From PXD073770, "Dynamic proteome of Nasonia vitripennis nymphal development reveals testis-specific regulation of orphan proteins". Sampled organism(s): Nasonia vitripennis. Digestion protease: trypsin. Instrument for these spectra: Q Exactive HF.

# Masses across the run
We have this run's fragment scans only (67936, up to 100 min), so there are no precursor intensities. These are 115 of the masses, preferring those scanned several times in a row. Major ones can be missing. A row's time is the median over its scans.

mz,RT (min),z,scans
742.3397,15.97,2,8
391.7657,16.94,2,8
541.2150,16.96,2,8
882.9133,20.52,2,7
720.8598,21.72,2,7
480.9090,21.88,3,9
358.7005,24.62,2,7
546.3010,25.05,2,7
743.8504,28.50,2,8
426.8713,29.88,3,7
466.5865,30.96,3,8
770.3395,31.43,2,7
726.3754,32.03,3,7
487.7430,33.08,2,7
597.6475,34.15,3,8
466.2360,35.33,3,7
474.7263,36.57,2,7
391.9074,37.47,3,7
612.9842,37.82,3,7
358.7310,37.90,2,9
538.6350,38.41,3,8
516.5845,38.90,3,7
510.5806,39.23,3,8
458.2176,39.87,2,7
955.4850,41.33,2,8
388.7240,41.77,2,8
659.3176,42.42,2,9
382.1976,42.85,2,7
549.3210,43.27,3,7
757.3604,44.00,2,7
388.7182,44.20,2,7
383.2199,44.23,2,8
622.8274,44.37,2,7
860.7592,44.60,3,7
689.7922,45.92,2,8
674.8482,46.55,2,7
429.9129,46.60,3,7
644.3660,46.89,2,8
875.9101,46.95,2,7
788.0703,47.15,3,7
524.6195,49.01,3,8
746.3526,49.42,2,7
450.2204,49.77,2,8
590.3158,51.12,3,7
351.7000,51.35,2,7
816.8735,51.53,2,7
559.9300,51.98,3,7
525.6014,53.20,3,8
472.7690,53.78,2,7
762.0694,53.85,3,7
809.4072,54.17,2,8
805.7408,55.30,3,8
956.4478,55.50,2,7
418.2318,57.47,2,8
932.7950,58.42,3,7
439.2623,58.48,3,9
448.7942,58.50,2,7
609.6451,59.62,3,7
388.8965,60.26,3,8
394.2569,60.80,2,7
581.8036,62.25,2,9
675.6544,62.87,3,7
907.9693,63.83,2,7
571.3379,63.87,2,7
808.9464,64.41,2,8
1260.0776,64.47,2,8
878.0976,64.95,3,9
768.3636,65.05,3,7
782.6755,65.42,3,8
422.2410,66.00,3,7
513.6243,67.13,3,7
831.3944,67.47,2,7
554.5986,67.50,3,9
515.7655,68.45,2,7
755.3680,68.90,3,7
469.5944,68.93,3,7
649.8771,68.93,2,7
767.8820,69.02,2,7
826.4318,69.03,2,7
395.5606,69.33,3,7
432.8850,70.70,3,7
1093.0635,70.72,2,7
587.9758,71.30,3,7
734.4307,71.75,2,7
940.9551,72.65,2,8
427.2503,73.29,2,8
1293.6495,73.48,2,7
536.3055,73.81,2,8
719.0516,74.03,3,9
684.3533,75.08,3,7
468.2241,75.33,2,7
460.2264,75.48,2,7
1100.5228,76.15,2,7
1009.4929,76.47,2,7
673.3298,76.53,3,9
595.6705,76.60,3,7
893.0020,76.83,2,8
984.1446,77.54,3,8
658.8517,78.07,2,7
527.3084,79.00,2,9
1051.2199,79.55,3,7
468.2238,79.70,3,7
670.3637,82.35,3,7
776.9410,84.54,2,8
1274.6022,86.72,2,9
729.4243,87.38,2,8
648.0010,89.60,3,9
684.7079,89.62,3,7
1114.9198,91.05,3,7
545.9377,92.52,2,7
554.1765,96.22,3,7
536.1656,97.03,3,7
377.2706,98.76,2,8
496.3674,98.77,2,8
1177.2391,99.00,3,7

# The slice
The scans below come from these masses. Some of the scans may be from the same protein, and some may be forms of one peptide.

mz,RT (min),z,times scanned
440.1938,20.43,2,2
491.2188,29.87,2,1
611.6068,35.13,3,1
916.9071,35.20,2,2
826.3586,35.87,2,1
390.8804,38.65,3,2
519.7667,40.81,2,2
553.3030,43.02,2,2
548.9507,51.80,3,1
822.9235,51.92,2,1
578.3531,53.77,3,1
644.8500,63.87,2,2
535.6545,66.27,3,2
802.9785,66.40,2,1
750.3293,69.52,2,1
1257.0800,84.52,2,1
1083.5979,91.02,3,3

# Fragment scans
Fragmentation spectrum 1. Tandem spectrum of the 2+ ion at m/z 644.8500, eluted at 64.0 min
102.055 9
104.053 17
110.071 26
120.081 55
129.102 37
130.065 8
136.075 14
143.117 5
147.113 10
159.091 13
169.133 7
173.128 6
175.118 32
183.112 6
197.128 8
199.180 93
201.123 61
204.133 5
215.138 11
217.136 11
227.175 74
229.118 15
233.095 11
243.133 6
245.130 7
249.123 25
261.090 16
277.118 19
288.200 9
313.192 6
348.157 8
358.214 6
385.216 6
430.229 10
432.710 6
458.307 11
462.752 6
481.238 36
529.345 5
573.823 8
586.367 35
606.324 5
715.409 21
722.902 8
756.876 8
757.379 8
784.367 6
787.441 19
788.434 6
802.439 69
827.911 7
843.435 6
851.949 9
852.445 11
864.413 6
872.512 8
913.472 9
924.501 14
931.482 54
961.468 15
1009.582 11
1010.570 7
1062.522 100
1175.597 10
Annotation:
- y1 +R, 175.12
- y2 +L, 288.20
- y4 +GL, 458.31
- y5 +A, 529.35
- y6 +G, 586.37
- y7 +E, 715.41
- y8 +S, 802.44
- y9 +E, 931.48
- y10 +M, 1062.52
- y11 +L, 1175.60
- b2 +IL, 227.18
- b3 +M, 358.21
- y9-H2O, 913.47
- a2, 199.18
- int LM-CO, 217.14
- int ME-CO, 233.10
- int LM, 245.13
- int ME, 261.09
- immonium E, 102.06
- immonium M, 104.05
Candidate: ILMESEGAGLLR
Match confidence: firm

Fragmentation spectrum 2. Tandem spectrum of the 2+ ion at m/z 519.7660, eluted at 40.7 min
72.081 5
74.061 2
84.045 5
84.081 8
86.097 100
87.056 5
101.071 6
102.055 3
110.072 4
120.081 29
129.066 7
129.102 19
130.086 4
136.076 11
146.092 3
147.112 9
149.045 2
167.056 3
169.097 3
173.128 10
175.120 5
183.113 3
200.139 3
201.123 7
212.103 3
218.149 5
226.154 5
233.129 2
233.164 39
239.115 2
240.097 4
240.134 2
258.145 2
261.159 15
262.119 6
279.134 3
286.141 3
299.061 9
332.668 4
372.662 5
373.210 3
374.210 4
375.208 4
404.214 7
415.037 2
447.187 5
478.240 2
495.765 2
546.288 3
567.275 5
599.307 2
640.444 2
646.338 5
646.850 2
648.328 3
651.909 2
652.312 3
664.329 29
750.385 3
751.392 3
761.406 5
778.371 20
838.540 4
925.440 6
Annotation:
- y1 +K, 147.11
- y2 +A, 218.15
- y4 +GE, 404.21
- y5 +Y, 567.28
- y6 +P, 664.33
- y6 2+, 332.67
- y7 +N, 778.37
- y8 +F, 925.44
- b2 +IF, 261.16
- y1-H2O, 129.10
- y1-NH3, 130.09
- y2-H2O, 200.14
- y2-NH3, 201.12
- a2, 233.16
- int NP, 212.10
- int FN, 262.12
- int PYGE, 447.19
- immonium E-H2O, 84.05
- immonium K-NH3, 84.08
- immonium L/I, 86.10
- immonium N, 87.06
- immonium E, 102.06
- immonium F, 120.08
- immonium Y, 136.08
Candidate: IFNPYGEAK
Match confidence: firm

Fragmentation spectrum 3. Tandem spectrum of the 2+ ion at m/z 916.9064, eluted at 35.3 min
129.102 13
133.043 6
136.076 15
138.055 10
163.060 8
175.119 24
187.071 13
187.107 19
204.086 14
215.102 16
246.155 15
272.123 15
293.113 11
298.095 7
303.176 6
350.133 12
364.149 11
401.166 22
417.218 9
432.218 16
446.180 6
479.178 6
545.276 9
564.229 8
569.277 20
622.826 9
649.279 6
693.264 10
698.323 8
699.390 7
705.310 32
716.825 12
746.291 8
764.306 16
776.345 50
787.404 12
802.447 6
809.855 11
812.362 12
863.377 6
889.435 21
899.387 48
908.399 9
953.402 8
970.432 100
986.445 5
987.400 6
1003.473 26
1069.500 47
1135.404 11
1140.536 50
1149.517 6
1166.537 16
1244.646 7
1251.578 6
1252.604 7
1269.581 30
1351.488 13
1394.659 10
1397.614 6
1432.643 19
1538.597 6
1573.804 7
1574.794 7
Annotation:
- y1 +R, 175.12
- y2 +A, 246.16
- y4 +GE, 432.22
- y5 +H, 569.28
- y6 +E, 698.32
- y7 +N, 812.36
- y8 +S, 899.39
- y9 +A, 970.43
- y10 +V, 1069.50
- y11 +A, 1140.54
- y12 +E, 1269.58
- y13 +Y, 1432.64
- y13 2+, 716.83
- y15 2+ +GE, 809.86
- b2 +DV, 215.10
- b3 +G, 272.12
- b4 +E, 401.17
- b5 +Y, 564.23
- b7 +EA, 764.31
- b8 +V, 863.38
- y9-NH3, 953.40
- y12-H2O, 1251.58
- b7-H2O, 746.29
- a2, 187.11
- precursor-NH3 2+, 908.40
- int GE, 187.07
- int EY, 293.11
- int GEY, 350.13
- int YEA, 364.15
- int GEYE, 479.18
- immonium Y, 136.08
Candidate: DVGEYEAVASNEHGEAR
Match confidence: firm

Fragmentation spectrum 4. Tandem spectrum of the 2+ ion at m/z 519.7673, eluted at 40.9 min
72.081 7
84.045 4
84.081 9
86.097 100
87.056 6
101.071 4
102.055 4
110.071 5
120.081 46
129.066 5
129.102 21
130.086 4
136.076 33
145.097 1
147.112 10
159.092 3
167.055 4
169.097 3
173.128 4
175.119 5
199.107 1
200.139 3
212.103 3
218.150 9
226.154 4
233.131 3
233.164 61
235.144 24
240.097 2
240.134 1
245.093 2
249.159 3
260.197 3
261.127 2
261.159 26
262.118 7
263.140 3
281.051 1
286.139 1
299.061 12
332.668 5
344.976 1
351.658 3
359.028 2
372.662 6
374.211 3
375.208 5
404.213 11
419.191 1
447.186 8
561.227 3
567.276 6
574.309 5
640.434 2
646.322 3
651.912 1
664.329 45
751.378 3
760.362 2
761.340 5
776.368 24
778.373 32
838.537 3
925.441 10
The same precursor as scan 2 and at about the same time. Shared peaks include scan 2's y1, y2, y4, y5, y6, y6 2+, y7 and y8.
Annotation:
- y1 +K, 147.11
- y2 +A, 218.15
- y4 +GE, 404.21
- y5 +Y, 567.28
- y6 +P, 664.33
- y6 2+, 332.67
- y7 +N, 778.37
- y8 +F, 925.44
- b2 +IF, 261.16
- y1-H2O, 129.10
- y1-NH3, 130.09
- y2-H2O, 200.14
- y6-H2O, 646.32
- y7-H2O, 760.36
- y7-NH3, 761.34
- a2, 233.16
- int NP, 212.10
- int FN, 262.12
- int PYGE, 447.19
- immonium E-H2O, 84.05
- immonium K-NH3, 84.08
- immonium L/I, 86.10
- immonium N, 87.06
- immonium E, 102.06
- immonium F, 120.08
- immonium Y, 136.08
Candidate: IFNPYGEAK
Match confidence: firm

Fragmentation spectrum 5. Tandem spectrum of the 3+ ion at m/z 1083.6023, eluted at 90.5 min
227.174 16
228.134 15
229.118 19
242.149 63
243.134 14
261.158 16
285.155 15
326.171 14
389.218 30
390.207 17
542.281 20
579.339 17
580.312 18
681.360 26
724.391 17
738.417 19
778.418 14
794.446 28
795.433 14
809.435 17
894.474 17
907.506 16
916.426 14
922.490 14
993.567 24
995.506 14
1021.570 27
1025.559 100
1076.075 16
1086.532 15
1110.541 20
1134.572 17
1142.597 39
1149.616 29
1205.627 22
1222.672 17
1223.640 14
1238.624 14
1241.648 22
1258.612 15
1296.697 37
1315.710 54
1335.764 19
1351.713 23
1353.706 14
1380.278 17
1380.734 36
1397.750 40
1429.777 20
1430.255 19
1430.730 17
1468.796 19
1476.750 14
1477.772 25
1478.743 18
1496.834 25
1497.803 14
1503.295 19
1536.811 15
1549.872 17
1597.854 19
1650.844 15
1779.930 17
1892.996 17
Annotation:
- y7, 809.44
- y9 +EG, 995.51
- y10 +D, 1110.54
- y11 +K, 1238.62
- y12 +L, 1351.71
- y15 +DAI, 1650.84
- y16 +E, 1779.93
- y17 +I, 1893.00
- y24 2+, 1315.71
- y26 2+ +VE, 1429.78
- y27 2+ +F, 1503.30
- b2 +IQ, 242.15
- b3 +F, 389.22
- b10, 1142.60
- b28 2+, 1536.81
- y13-NH3 2+, 724.39
- int VEP, 326.17
Candidate: IQFVEPDLSILVIEDAILKDEGLYSLSAR picked at isotope +2
Match confidence: good

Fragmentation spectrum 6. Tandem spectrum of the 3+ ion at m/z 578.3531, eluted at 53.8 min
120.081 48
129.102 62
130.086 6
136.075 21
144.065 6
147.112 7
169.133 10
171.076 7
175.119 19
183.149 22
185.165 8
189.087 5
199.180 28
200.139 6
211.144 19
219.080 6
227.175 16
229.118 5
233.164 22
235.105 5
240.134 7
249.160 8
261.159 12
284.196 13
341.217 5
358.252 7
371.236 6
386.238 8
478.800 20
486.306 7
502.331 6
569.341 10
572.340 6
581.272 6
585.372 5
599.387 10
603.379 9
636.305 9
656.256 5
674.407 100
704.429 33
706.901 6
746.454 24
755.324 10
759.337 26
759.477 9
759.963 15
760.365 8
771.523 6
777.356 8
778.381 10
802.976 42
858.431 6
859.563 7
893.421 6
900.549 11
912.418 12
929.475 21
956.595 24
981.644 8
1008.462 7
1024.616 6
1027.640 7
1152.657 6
Annotation:
- y1 +R, 175.12
- y5, 585.37
- y6 2+ +R, 371.24
- y10 2+, 569.34
- y12 2+ +PL, 674.41
- y15 2+ +SGI, 802.98
- b4, 386.24
- precursor-H2O 3+, 572.34
Candidate: KSGIPLPLADRPIISR
Match confidence: good

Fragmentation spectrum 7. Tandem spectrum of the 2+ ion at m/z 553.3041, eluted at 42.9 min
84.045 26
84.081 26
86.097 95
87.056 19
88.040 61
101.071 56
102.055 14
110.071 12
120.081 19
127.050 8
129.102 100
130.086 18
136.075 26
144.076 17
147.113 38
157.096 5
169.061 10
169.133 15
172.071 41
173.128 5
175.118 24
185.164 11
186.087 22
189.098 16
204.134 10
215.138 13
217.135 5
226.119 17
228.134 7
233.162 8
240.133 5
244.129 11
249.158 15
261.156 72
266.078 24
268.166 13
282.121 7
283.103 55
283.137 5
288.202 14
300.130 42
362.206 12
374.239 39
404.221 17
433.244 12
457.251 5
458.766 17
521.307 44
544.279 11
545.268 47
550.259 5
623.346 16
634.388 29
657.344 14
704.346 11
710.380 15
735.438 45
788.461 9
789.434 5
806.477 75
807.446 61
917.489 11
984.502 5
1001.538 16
Annotation:
- y1 +K, 147.11
- y2 +N, 261.16
- y3 +I, 374.24
- y4 +F, 521.31
- y5 +L, 634.39
- y6 +T, 735.44
- y7 +A, 806.48
- b2 +NG, 172.07
- b3 +Q, 300.13
- y1-H2O, 129.10
- y1-NH3, 130.09
- y2-NH3, 244.13
- y7-H2O, 788.46
- y8-H2O 2+, 458.77
- b3-H2O, 282.12
- b3-NH3, 283.10
- a1, 87.06
- a2, 144.08
- int GQ, 186.09
- int TL, 215.14
- int IN, 228.13
- int TLF, 362.21
- int ATLF, 433.24
- immonium Q-NH3, 84.05
- immonium K-NH3, 84.08
- immonium L/I, 86.10
- immonium Q, 101.07
- immonium F, 120.08
Candidate: NGQATLFINK
Match confidence: firm

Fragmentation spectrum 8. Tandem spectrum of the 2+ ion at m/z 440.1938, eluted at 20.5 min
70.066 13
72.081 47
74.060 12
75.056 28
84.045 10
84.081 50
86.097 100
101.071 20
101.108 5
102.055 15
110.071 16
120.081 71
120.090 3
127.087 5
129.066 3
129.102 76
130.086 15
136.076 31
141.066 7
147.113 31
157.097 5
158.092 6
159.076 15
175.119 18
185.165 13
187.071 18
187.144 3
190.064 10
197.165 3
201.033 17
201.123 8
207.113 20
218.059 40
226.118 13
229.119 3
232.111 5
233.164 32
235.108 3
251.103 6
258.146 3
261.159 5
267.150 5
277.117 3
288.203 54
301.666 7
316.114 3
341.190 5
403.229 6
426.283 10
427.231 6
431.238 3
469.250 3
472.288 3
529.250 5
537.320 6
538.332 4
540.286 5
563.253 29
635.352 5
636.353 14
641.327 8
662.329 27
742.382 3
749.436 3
Annotation:
- y1 +R, 175.12
- y2 +I, 288.20
- y3 +D, 403.23
- y5 +VC[Carbamidomethyl], 662.33
- b2 +GC[Carbamidomethyl], 218.06
- y1-NH3, 158.09
- a2, 190.06
- immonium V, 72.08
- immonium L/I, 86.10
Candidate: GC[Carbamidomethyl]VC[Carbamidomethyl]DIR
Match confidence: firm

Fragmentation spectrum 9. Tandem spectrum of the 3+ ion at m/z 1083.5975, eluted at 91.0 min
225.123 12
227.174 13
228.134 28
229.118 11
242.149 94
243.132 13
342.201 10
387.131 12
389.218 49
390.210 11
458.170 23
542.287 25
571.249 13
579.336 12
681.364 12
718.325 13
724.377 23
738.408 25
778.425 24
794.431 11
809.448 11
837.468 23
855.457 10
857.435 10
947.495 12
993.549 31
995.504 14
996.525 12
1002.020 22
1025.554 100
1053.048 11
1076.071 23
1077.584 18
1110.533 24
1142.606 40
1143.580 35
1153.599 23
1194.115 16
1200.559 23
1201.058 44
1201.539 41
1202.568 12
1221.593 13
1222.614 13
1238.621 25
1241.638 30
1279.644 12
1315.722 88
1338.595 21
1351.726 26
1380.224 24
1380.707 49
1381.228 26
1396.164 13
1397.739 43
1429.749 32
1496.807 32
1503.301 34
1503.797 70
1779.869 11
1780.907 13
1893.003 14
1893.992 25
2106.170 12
Annotation:
- y7, 809.45
- y9 +EG, 995.50
- y10 +D, 1110.53
- y11 +K, 1238.62
- y12 +L, 1351.73
- y17, 1893.00
- y18 2+ +V, 996.53
- y24 2+, 1315.72
- y25 2+ +E, 1380.22
- y26 2+ +V, 1429.75
- y27 2+ +F, 1503.30
- b2 +IQ, 242.15
- b3 +F, 389.22
- b10, 1142.61
- y11-NH3, 1221.59
- b2-NH3, 225.12
- int VIE, 342.20
- y27 2+ M+1, 1503.80
- y17 M+1, 1893.99
Candidate: IQFVEPDLSILVIEDAILKDEGLYSLSAR picked at isotope +2
Match confidence: good

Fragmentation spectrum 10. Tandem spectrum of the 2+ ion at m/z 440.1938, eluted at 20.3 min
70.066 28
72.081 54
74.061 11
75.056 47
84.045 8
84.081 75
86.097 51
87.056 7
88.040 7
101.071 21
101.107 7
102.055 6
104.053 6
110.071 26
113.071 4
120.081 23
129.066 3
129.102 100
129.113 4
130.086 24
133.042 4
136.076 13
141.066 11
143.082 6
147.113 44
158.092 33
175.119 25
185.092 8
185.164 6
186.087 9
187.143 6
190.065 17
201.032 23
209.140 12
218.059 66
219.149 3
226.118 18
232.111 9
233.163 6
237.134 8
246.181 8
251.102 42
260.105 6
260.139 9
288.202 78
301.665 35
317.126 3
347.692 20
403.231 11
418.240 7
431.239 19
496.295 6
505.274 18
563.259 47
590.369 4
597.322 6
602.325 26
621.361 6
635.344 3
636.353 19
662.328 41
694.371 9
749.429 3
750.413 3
Same precursor as scan 8 and at about the same time. The peaks in common include scan 8's b2, y1, y2, y3 and y5.
Annotation:
- y1 +R, 175.12
- y2 +I, 288.20
- y3 +D, 403.23
- y4 +C[Carbamidomethyl], 563.26
- y5 +V, 662.33
- b2 +GC[Carbamidomethyl], 218.06
- b3 +V, 317.13
- y1-NH3, 158.09
- a2, 190.07
- immonium V, 72.08
- immonium L/I, 86.10
- immonium D, 88.04
- immonium R, 129.11
- immonium C(cam), 133.04
Candidate: GC[Carbamidomethyl]VC[Carbamidomethyl]DIR
Match confidence: firm

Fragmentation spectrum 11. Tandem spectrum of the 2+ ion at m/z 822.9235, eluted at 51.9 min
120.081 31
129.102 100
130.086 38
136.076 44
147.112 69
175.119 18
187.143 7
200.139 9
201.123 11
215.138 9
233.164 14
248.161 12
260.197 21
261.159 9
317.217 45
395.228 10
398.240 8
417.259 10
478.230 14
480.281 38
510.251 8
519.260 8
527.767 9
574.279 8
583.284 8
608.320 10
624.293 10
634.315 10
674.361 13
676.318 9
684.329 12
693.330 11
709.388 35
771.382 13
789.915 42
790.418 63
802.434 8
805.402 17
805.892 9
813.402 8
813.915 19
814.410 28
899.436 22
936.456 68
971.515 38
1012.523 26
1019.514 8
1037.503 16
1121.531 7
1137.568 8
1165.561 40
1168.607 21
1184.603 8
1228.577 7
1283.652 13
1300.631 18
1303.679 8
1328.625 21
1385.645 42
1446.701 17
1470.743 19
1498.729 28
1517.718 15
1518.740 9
Annotation:
- y1 +K, 147.11
- y2 +L, 260.20
- y3 +G, 317.22
- y4 +Y, 480.28
- y6 +TQ, 709.39
- y10, 1228.58
- b2 +FL, 261.16
- b3 +R, 417.26
- b5 +QE, 674.36
- b7 +FD, 936.46
- b8 +T, 1037.50
- b8 2+, 519.26
- b9 +Q, 1165.56
- b9 2+, 583.28
- b10 +Y, 1328.63
- b11 +G, 1385.65
- b11 2+, 693.33
- b12 +L, 1498.73
- y1-H2O, 129.10
- y1-NH3, 130.09
- b8-H2O 2+, 510.25
- b9-H2O 2+, 574.28
- a2, 233.16
- a9, 1137.57
- a10, 1300.63
- a12, 1470.74
- precursor-H2O 2+, 813.92
- precursor-NH3 2+, 814.41
- immonium F, 120.08
- immonium Y, 136.08
Candidate: FLRQEFDTQYGLK
Match confidence: firm

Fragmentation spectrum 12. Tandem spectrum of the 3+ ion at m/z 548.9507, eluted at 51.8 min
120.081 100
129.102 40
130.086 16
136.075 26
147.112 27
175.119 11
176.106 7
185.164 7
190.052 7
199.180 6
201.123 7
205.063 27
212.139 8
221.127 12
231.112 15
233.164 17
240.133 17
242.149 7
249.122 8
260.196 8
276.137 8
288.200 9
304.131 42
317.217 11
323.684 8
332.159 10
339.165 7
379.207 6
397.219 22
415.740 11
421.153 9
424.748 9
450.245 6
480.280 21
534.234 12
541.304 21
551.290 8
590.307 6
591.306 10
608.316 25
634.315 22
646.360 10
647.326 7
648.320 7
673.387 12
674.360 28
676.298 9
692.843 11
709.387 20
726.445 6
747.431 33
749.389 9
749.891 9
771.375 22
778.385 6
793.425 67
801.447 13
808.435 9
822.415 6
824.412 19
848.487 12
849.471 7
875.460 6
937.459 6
Same neutral mass as scan 11, in a different charge state and at about the same time. Shared peaks include scan 11's b5, y1, y2, y3, y4 and y6.
Annotation:
- y1 +K, 147.11
- y2 +L, 260.20
- y3 +G, 317.22
- y4 +Y, 480.28
- y6 +TQ, 709.39
- y7 +D, 824.41
- y11 2+, 692.84
- y12 2+ +L, 749.39
- b5, 674.36
- y1-H2O, 129.10
- y1-NH3, 130.09
- y5-NH3, 591.31
- a2, 233.16
- immonium F, 120.08
- immonium Y, 136.08
- y12 2+ M+1, 749.89
Candidate: FLRQEFDTQYGLK
Match confidence: firm

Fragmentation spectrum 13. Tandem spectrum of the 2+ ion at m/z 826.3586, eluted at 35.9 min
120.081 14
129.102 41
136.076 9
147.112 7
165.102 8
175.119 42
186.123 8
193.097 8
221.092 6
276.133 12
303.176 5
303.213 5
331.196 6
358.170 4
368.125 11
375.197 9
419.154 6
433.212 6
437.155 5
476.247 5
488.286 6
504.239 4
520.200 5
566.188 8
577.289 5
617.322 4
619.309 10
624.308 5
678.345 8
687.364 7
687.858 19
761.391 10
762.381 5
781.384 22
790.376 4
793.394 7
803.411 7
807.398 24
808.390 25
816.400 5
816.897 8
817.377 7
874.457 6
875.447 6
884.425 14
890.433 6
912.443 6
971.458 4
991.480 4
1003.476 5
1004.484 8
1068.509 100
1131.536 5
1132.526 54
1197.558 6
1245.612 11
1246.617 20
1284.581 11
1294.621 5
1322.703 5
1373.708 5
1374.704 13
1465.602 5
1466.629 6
Annotation:
- y1 +R, 175.12
- y5, 624.31
- y7 +PY, 884.43
- y8 +S, 971.46
- y9 +P, 1068.51
- y10 +E, 1197.56
- y11 +S, 1284.58
- b2 +YG, 221.09
- b3 +M[Oxidation], 368.13
- b5-CH4SO, 520.20
- b5-H2O, 566.19
- a2, 193.10
- immonium Y, 136.08
Candidate: YGM[Oxidation]SEPSPYAQSYR
Match confidence: firm
Looks chimeric with: GKDDDETSWELGGNK (2+, m/z 825.86): y1 147.11, b2 186.12, y4 375.20, y5 488.29, y6 617.32, y8 890.43, y9 991.48, y13 1465.60

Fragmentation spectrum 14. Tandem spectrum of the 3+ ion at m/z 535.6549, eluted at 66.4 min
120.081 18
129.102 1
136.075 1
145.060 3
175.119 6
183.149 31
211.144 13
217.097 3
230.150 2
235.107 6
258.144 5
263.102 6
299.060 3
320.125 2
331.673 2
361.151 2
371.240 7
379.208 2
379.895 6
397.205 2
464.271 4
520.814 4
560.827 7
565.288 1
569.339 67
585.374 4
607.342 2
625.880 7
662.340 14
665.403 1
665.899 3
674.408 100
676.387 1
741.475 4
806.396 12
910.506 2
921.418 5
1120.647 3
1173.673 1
Relative to scan 6, this peptide measures about 128.09 Da lighter. Shared peaks include that scan's y1, y5, y6 2+, y10 2+ and y12 2+. Shifted by that mass: scan 6's b4 to 258.14 (b3 here).
Annotation:
- y1 +R, 175.12
- y5, 585.37
- y6 +R, 741.48
- y6 2+, 371.24
- y8 2+ +AD, 464.27
- y9 2+ +L, 520.81
- y10 2+ +P, 569.34
- y11 2+ +L, 625.88
- y12 2+ +P, 674.41
- b2 +SG, 145.06
- b3 +I, 258.14
- y8-NH3, 910.51
- y10-NH3, 1120.65
- y10-NH3 2+, 560.83
- y12-H2O 2+, 665.40
- y12-NH3 2+, 665.90
- a3, 230.15
- int IP-CO, 183.15
- int IP, 211.14
- int PLAD, 397.21
- int PLPLAD, 607.34
Candidate: SGIPLPLADRPIISR
Match confidence: firm
Looks chimeric with: FDGSPWGFR (2+, m/z 534.75): b2 263.10, b3 320.13, y3 379.21, y4 565.29, y5 662.34, y7 806.40, y8 921.42

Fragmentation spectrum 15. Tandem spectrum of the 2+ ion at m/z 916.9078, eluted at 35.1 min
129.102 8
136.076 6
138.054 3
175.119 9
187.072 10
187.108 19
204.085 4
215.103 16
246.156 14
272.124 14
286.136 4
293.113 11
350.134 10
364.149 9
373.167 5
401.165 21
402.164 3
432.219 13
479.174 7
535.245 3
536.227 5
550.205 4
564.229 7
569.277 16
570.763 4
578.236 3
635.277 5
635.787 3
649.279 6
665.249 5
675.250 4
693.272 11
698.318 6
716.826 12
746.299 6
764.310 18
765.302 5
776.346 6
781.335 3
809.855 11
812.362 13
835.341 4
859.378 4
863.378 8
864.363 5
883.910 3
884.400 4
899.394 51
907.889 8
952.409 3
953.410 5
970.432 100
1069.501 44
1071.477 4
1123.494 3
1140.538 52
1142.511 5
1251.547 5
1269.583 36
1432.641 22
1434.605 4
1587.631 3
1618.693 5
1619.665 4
The same precursor as scan 3 and at about the same time. The peaks in common include scan 3's y8, y9, y10, y11, y12, y13, y13 2+ and y15 2+.
Annotation:
- y1 +R, 175.12
- y2 +A, 246.16
- y4 +GE, 432.22
- y5 +H, 569.28
- y6 +E, 698.32
- y7 +N, 812.36
- y8 +S, 899.39
- y9 +A, 970.43
- y10 +V, 1069.50
- y10 2+, 535.25
- y11 +A, 1140.54
- y11 2+, 570.76
- y12 +E, 1269.58
- y13 +Y, 1432.64
- y13 2+, 716.83
- y14 2+ +E, 781.34
- y15 +G, 1618.69
- y15 2+, 809.86
- y16 2+ +V, 859.38
- b2 +DV, 215.10
- b3 +G, 272.12
- b4 +E, 401.17
- b5 +Y, 564.23
- b6 +E, 693.27
- b7 +A, 764.31
- b8 +V, 863.38
- b15, 1587.63
- y9-H2O, 952.41
- y9-NH3, 953.41
- y11-NH3, 1123.49
- y12-H2O, 1251.55
- b6-H2O, 675.25
- b7-H2O, 746.30
- a2, 187.11
- precursor-H2O 2+, 907.89
- int GE, 187.07
- int VGE, 286.14
- int EY, 293.11
- int GEY, 350.13
- int YEA, 364.15
- int ASNE, 402.16
- int GEYE, 479.17
- immonium Y, 136.08
Candidate: DVGEYEAVASNEHGEAR
Match confidence: firm

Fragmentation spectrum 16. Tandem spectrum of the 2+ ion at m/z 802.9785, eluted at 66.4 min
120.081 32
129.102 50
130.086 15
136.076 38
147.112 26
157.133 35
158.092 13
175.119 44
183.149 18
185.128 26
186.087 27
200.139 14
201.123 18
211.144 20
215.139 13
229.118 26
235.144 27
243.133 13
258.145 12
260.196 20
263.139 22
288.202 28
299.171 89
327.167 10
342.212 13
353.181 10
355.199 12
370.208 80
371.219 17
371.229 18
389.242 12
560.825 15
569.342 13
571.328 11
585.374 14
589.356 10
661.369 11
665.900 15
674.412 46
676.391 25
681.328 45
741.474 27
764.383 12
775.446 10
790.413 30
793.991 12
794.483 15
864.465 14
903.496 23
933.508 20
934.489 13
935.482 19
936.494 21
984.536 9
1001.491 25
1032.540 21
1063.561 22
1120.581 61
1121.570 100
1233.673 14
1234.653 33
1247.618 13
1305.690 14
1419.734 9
The same neutral mass as scan 14, in a different charge state and at about the same time. The peaks in common include that scan's b3, y1, y5, y6, y10 2+ and y12 2+.
Annotation:
- y1 +R, 175.12
- y5, 585.37
- y6 +R, 741.47
- y10 2+, 569.34
- y12 2+ +PL, 674.41
- b3 +SGI, 258.15
- b4 +P, 355.20
- y1-NH3, 158.09
- y10-NH3 2+, 560.83
- y12-NH3 2+, 665.90
Candidate: SGIPLPLADRPIISR
Match confidence: good
Looks chimeric with: AINALGQC[Carbamidomethyl]VSSIELK (2+, m/z 801.93): y1 147.11, b2 185.13, y2 260.20, b3 299.17, b4 370.21, y3 389.24, y5 589.36, y6 676.39

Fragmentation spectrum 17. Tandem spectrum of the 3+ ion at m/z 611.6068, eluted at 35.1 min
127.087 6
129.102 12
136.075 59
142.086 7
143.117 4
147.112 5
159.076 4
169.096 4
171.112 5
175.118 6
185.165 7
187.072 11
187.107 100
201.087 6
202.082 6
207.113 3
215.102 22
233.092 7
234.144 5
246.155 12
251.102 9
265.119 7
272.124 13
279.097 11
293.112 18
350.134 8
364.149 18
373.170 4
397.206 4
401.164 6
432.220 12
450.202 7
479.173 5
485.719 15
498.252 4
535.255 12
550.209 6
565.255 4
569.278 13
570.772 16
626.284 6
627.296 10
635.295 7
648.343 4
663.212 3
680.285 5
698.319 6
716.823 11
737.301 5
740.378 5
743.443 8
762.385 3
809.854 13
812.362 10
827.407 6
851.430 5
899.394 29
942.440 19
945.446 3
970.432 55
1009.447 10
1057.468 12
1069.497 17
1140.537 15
Same neutral mass as scan 3, at another charge and at about the same time. The peaks in common include that scan's y6, y7, y8, y9, y10, y11, y13 2+ and y15 2+.
Annotation:
- y1 +R, 175.12
- y2 +A, 246.16
- y4 +GE, 432.22
- y5 +H, 569.28
- y6 +E, 698.32
- y7 +N, 812.36
- y8 +S, 899.39
- y8 2+, 450.20
- y9 +A, 970.43
- y9 2+, 485.72
- y10 +V, 1069.50
- y10 2+, 535.26
- y11 +A, 1140.54
- y11 2+, 570.77
- y12 2+ +E, 635.30
- y13 2+ +Y, 716.82
- y15 2+ +GE, 809.85
- b2 +DV, 215.10
- b3 +G, 272.12
- b4 +E, 401.16
- y12-H2O 2+, 626.28
- a2, 187.11
- a4, 373.17
- int AV-CO, 143.12
- int AS, 159.08
- int AV, 171.11
- int GE, 187.07
- int EA, 201.09
- int SN, 202.08
- int EY-CO, 265.12
- int EY, 293.11
- int GEY, 350.13
- int YEA, 364.15
- int GEYE, 479.17
- immonium Y, 136.08
Candidate: DVGEYEAVASNEHGEAR
Match confidence: firm
Looks chimeric with: YDDSIETYSK (2+, m/z 610.77): y1 147.11, y2 234.14, b2 279.10, y3 397.21, y4 498.25, y5 627.30, y6 740.38, y7 827.41, y8 942.44, y9 1057.47

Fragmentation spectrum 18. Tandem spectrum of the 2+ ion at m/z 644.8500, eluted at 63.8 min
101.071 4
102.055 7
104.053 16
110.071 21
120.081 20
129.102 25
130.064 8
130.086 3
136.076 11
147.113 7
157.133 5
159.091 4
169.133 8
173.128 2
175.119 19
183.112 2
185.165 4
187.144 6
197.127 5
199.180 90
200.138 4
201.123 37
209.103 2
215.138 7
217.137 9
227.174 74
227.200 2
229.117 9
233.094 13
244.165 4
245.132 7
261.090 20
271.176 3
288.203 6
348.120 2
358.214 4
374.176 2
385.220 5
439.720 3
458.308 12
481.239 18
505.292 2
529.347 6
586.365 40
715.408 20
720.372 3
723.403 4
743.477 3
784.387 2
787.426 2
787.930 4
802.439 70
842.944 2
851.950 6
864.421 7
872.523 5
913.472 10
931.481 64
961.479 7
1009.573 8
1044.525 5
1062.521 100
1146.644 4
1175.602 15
Same precursor as scan 1 and at about the same time. Shared peaks include scan 1's y4, y5, y6, y7, y8, y9, y10 and y11.
Annotation:
- y1 +R, 175.12
- y2 +L, 288.20
- y4 +GL, 458.31
- y5 +A, 529.35
- y6 +G, 586.37
- y7 +E, 715.41
- y8 +S, 802.44
- y9 +E, 931.48
- y10 +M, 1062.52
- y11 +L, 1175.60
- b2 +IL, 227.17
- b3 +M, 358.21
- y2-NH3, 271.18
- y9-H2O, 913.47
- a2, 199.18
- int LM-CO, 217.14
- int ME-CO, 233.09
- int LM, 245.13
- int ME, 261.09
- int MES, 348.12
- int LME, 374.18
- immonium E, 102.06
- immonium M, 104.05
Candidate: ILMESEGAGLLR
Match confidence: firm

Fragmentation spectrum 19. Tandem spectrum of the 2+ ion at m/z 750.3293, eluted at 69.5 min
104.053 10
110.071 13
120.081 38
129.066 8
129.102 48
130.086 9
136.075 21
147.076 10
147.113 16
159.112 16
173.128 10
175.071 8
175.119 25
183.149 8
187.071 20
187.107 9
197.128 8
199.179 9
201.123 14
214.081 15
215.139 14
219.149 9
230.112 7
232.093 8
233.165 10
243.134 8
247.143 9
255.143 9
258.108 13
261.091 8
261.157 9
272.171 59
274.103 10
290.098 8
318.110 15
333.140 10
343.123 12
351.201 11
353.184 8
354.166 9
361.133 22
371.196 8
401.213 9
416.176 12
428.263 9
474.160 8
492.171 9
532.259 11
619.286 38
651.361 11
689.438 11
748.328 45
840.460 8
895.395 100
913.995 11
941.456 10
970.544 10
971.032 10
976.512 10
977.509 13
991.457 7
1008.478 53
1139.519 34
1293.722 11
Annotation:
- y1 +R, 175.12
- y2 +P, 272.17
- y3 +E, 401.21
- y4 +M, 532.26
- y5 +S, 619.29
- y6 +E, 748.33
- y7 +F, 895.40
- y8 +L, 1008.48
- y9 +M, 1139.52
- b2 +SS, 175.07
- b3 +G, 232.09
- b4 +E, 361.13
- b5 +M, 492.17
- y2-NH3, 255.14
- y8-NH3, 991.46
- b3-H2O, 214.08
- b4-H2O, 343.12
- b5-H2O, 474.16
- a2, 147.08
- a4, 333.14
- int GE, 187.07
- int LF-CO, 233.17
- int EM, 261.09
- int LF, 261.16
- int SGE, 274.10
- int GEM, 318.11
- immonium M, 104.05
- immonium F, 120.08
Candidate: SSGEMLFESMEPR
Match confidence: firm

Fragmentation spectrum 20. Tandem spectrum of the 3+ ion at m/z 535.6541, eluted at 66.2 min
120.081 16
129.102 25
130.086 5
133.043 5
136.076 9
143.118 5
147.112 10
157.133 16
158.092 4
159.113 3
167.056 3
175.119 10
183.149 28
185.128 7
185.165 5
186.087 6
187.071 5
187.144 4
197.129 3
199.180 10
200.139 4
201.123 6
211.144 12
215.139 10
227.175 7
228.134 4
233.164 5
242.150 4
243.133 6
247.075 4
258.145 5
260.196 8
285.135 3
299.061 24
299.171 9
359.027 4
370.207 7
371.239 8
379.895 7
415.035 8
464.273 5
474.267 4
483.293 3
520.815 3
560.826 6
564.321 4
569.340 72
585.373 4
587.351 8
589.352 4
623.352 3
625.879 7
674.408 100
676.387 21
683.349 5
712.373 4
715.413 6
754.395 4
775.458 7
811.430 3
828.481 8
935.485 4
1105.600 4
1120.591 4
The same neutral mass as scan 16, at another charge and at about the same time. The peaks in common include that scan's b3, y1, y5, y10 2+ and y12 2+.
Annotation:
- y1 +R, 175.12
- y5, 585.37
- y6 2+ +R, 371.24
- y8 2+ +AD, 464.27
- y9 2+ +L, 520.82
- y10 2+ +P, 569.34
- y11 2+ +L, 625.88
- y12 2+ +P, 674.41
- b3 +SGI, 258.15
- y1-NH3, 158.09
- y10-NH3 2+, 560.83
Candidate: SGIPLPLADRPIISR
Match confidence: firm

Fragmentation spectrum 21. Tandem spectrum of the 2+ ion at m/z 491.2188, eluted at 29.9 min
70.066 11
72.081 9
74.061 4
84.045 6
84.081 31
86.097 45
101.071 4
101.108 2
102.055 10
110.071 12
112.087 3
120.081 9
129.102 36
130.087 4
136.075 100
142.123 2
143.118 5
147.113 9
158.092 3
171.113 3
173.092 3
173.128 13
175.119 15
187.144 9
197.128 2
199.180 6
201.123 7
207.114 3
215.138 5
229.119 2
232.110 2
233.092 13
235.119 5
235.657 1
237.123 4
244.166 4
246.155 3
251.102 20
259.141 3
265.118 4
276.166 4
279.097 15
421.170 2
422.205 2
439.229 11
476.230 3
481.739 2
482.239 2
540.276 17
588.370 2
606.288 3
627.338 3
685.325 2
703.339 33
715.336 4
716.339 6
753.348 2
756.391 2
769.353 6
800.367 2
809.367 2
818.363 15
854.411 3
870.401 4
Annotation:
- y1 +R, 175.12
- y2 +T, 276.17
- y3 +Y, 439.23
- y4 +T, 540.28
- y5 +Y, 703.34
- y6 +D, 818.36
- b2 +YD, 279.10
- y1-NH3, 158.09
- y2-NH3, 259.14
- y3-NH3, 422.21
- y5-H2O, 685.33
- a2, 251.10
- int YT-CO, 237.12
- int YT, 265.12
- immonium T, 74.06
- immonium R-NH3, 112.09
- immonium Y, 136.08
Candidate: YDYTYTR
Match confidence: firm

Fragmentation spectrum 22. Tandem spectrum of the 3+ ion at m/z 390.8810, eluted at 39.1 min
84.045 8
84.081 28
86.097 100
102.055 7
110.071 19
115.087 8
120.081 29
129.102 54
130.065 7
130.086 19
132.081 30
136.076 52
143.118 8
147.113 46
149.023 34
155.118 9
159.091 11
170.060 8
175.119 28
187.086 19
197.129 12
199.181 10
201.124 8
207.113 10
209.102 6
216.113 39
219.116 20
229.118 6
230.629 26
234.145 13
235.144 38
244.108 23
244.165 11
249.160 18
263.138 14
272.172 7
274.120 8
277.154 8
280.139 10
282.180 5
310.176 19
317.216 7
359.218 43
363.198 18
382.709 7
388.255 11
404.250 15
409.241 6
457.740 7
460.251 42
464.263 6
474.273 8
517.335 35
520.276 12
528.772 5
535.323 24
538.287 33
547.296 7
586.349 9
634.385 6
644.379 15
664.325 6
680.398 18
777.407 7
Annotation:
- y1 +R, 175.12
- y3 +ST, 363.20
- y4 +P, 460.25
- y4 2+, 230.63
- a2, 274.12
- int PLA, 282.18
- immonium K-NH3, 84.08
- immonium L/I, 86.10
- immonium W, 159.09
Candidate: DWKPLAPSTR
Match confidence: good

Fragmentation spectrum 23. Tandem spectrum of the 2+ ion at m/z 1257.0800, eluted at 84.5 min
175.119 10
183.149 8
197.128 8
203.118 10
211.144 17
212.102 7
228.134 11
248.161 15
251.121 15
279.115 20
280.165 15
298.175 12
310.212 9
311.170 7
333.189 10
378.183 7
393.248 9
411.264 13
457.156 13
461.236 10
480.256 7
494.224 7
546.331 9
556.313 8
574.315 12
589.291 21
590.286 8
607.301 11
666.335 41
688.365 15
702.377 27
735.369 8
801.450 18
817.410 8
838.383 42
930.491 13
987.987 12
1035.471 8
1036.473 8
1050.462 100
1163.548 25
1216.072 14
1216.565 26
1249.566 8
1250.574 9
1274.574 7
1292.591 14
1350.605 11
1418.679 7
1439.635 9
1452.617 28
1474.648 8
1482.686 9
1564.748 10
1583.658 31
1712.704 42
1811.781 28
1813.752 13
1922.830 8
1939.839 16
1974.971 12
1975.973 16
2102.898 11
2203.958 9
Annotation:
- y1 +R, 175.12
- y3 +SA, 333.19
- y4 +F, 480.26
- y5 +W, 666.34
- y7 +GD, 838.38
- y9 +PD, 1050.46
- y10 +L, 1163.55
- y11 +E, 1292.59
- y12 +C[Carbamidomethyl], 1452.62
- y13 +M, 1583.66
- y14 +E, 1712.70
- y15 +V, 1811.78
- y16 +Q, 1939.84
- y17 +Y, 2102.90
- y18 +T, 2203.96
- b2 +LP, 211.14
- b3 +V, 310.21
- b4 +T, 411.26
- b6 +YQ, 702.38
- b7 +V, 801.45
- b8 +E, 930.49
- b11 +MC[Carbamidomethyl]E, 1350.61
- y11-H2O, 1274.57
- b4-H2O, 393.25
- b5-H2O, 556.31
- a2, 183.15
- int PV, 197.13
- int QV, 228.13
- int PVT-H2O, 280.17
- int PVT, 298.18
- int PVTY, 461.24
- int PVTYQV, 688.37
Candidate: LPVTYQVEMC[Carbamidomethyl]ELPDGDWFSAR
Match confidence: firm

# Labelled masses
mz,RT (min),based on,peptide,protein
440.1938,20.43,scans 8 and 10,GC[Carbamidomethyl]VC[Carbamidomethyl]DIR,Obscurin (A0A7M7QAM3)
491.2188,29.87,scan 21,YDYTYTR,Obscurin (A0A7M7QAM3)
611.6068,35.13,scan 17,DVGEYEAVASNEHGEAR,Obscurin (A0A7M7QAM3)
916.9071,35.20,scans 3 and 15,DVGEYEAVASNEHGEAR,Obscurin (A0A7M7QAM3)
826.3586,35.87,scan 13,YGM[Oxidation]SEPSPYAQSYR,Obscurin (A0A7M7QAM3)
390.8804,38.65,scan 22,DWKPLAPSTR,Obscurin (A0A7M7QAM3)
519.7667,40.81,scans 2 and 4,IFNPYGEAK,Obscurin (A0A7M7QAM3)
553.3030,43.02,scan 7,NGQATLFINK,Obscurin (A0A7M7QAM3)
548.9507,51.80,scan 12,FLRQEFDTQYGLK,Obscurin (A0A7M7QAM3)
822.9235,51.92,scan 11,FLRQEFDTQYGLK,Obscurin (A0A7M7QAM3)
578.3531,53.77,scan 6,KSGIPLPLADRPIISR,Obscurin (A0A7M7QAM3)
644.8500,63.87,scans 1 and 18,ILMESEGAGLLR,Obscurin (A0A7M7QAM3)
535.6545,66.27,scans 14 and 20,SGIPLPLADRPIISR,Obscurin (A0A7M7QAM3)
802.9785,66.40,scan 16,SGIPLPLADRPIISR,Obscurin (A0A7M7QAM3)
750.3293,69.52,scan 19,SSGEMLFESMEPR,Obscurin (A0A7M7QAM3)
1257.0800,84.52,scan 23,LPVTYQVEMC[Carbamidomethyl]ELPDGDWFSAR,Obscurin (A0A7M7QAM3)
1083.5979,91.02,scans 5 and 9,IQFVEPDLSILVIEDAILKDEGLYSLSAR picked at isotope +2,Obscurin (A0A7M7QAM3)

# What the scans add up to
- Scans 1, 2, 3, 4, 5, 6, 7, 8, 9, 10, 11, 12, 13, 14, 15, 16, 17, 18, 19, 20, 21, 22 and 23: 14 peptides of Obscurin (A0A7M7QAM3). These scans cover residues 4328-4339, 4357-4378, 4394-4409, 4429-4449, 4454-4460, 4478-4491, 4539-4551, 4584-4600, 4605-4621, 4668-4677 and 4680-4708 of its 5796 residues.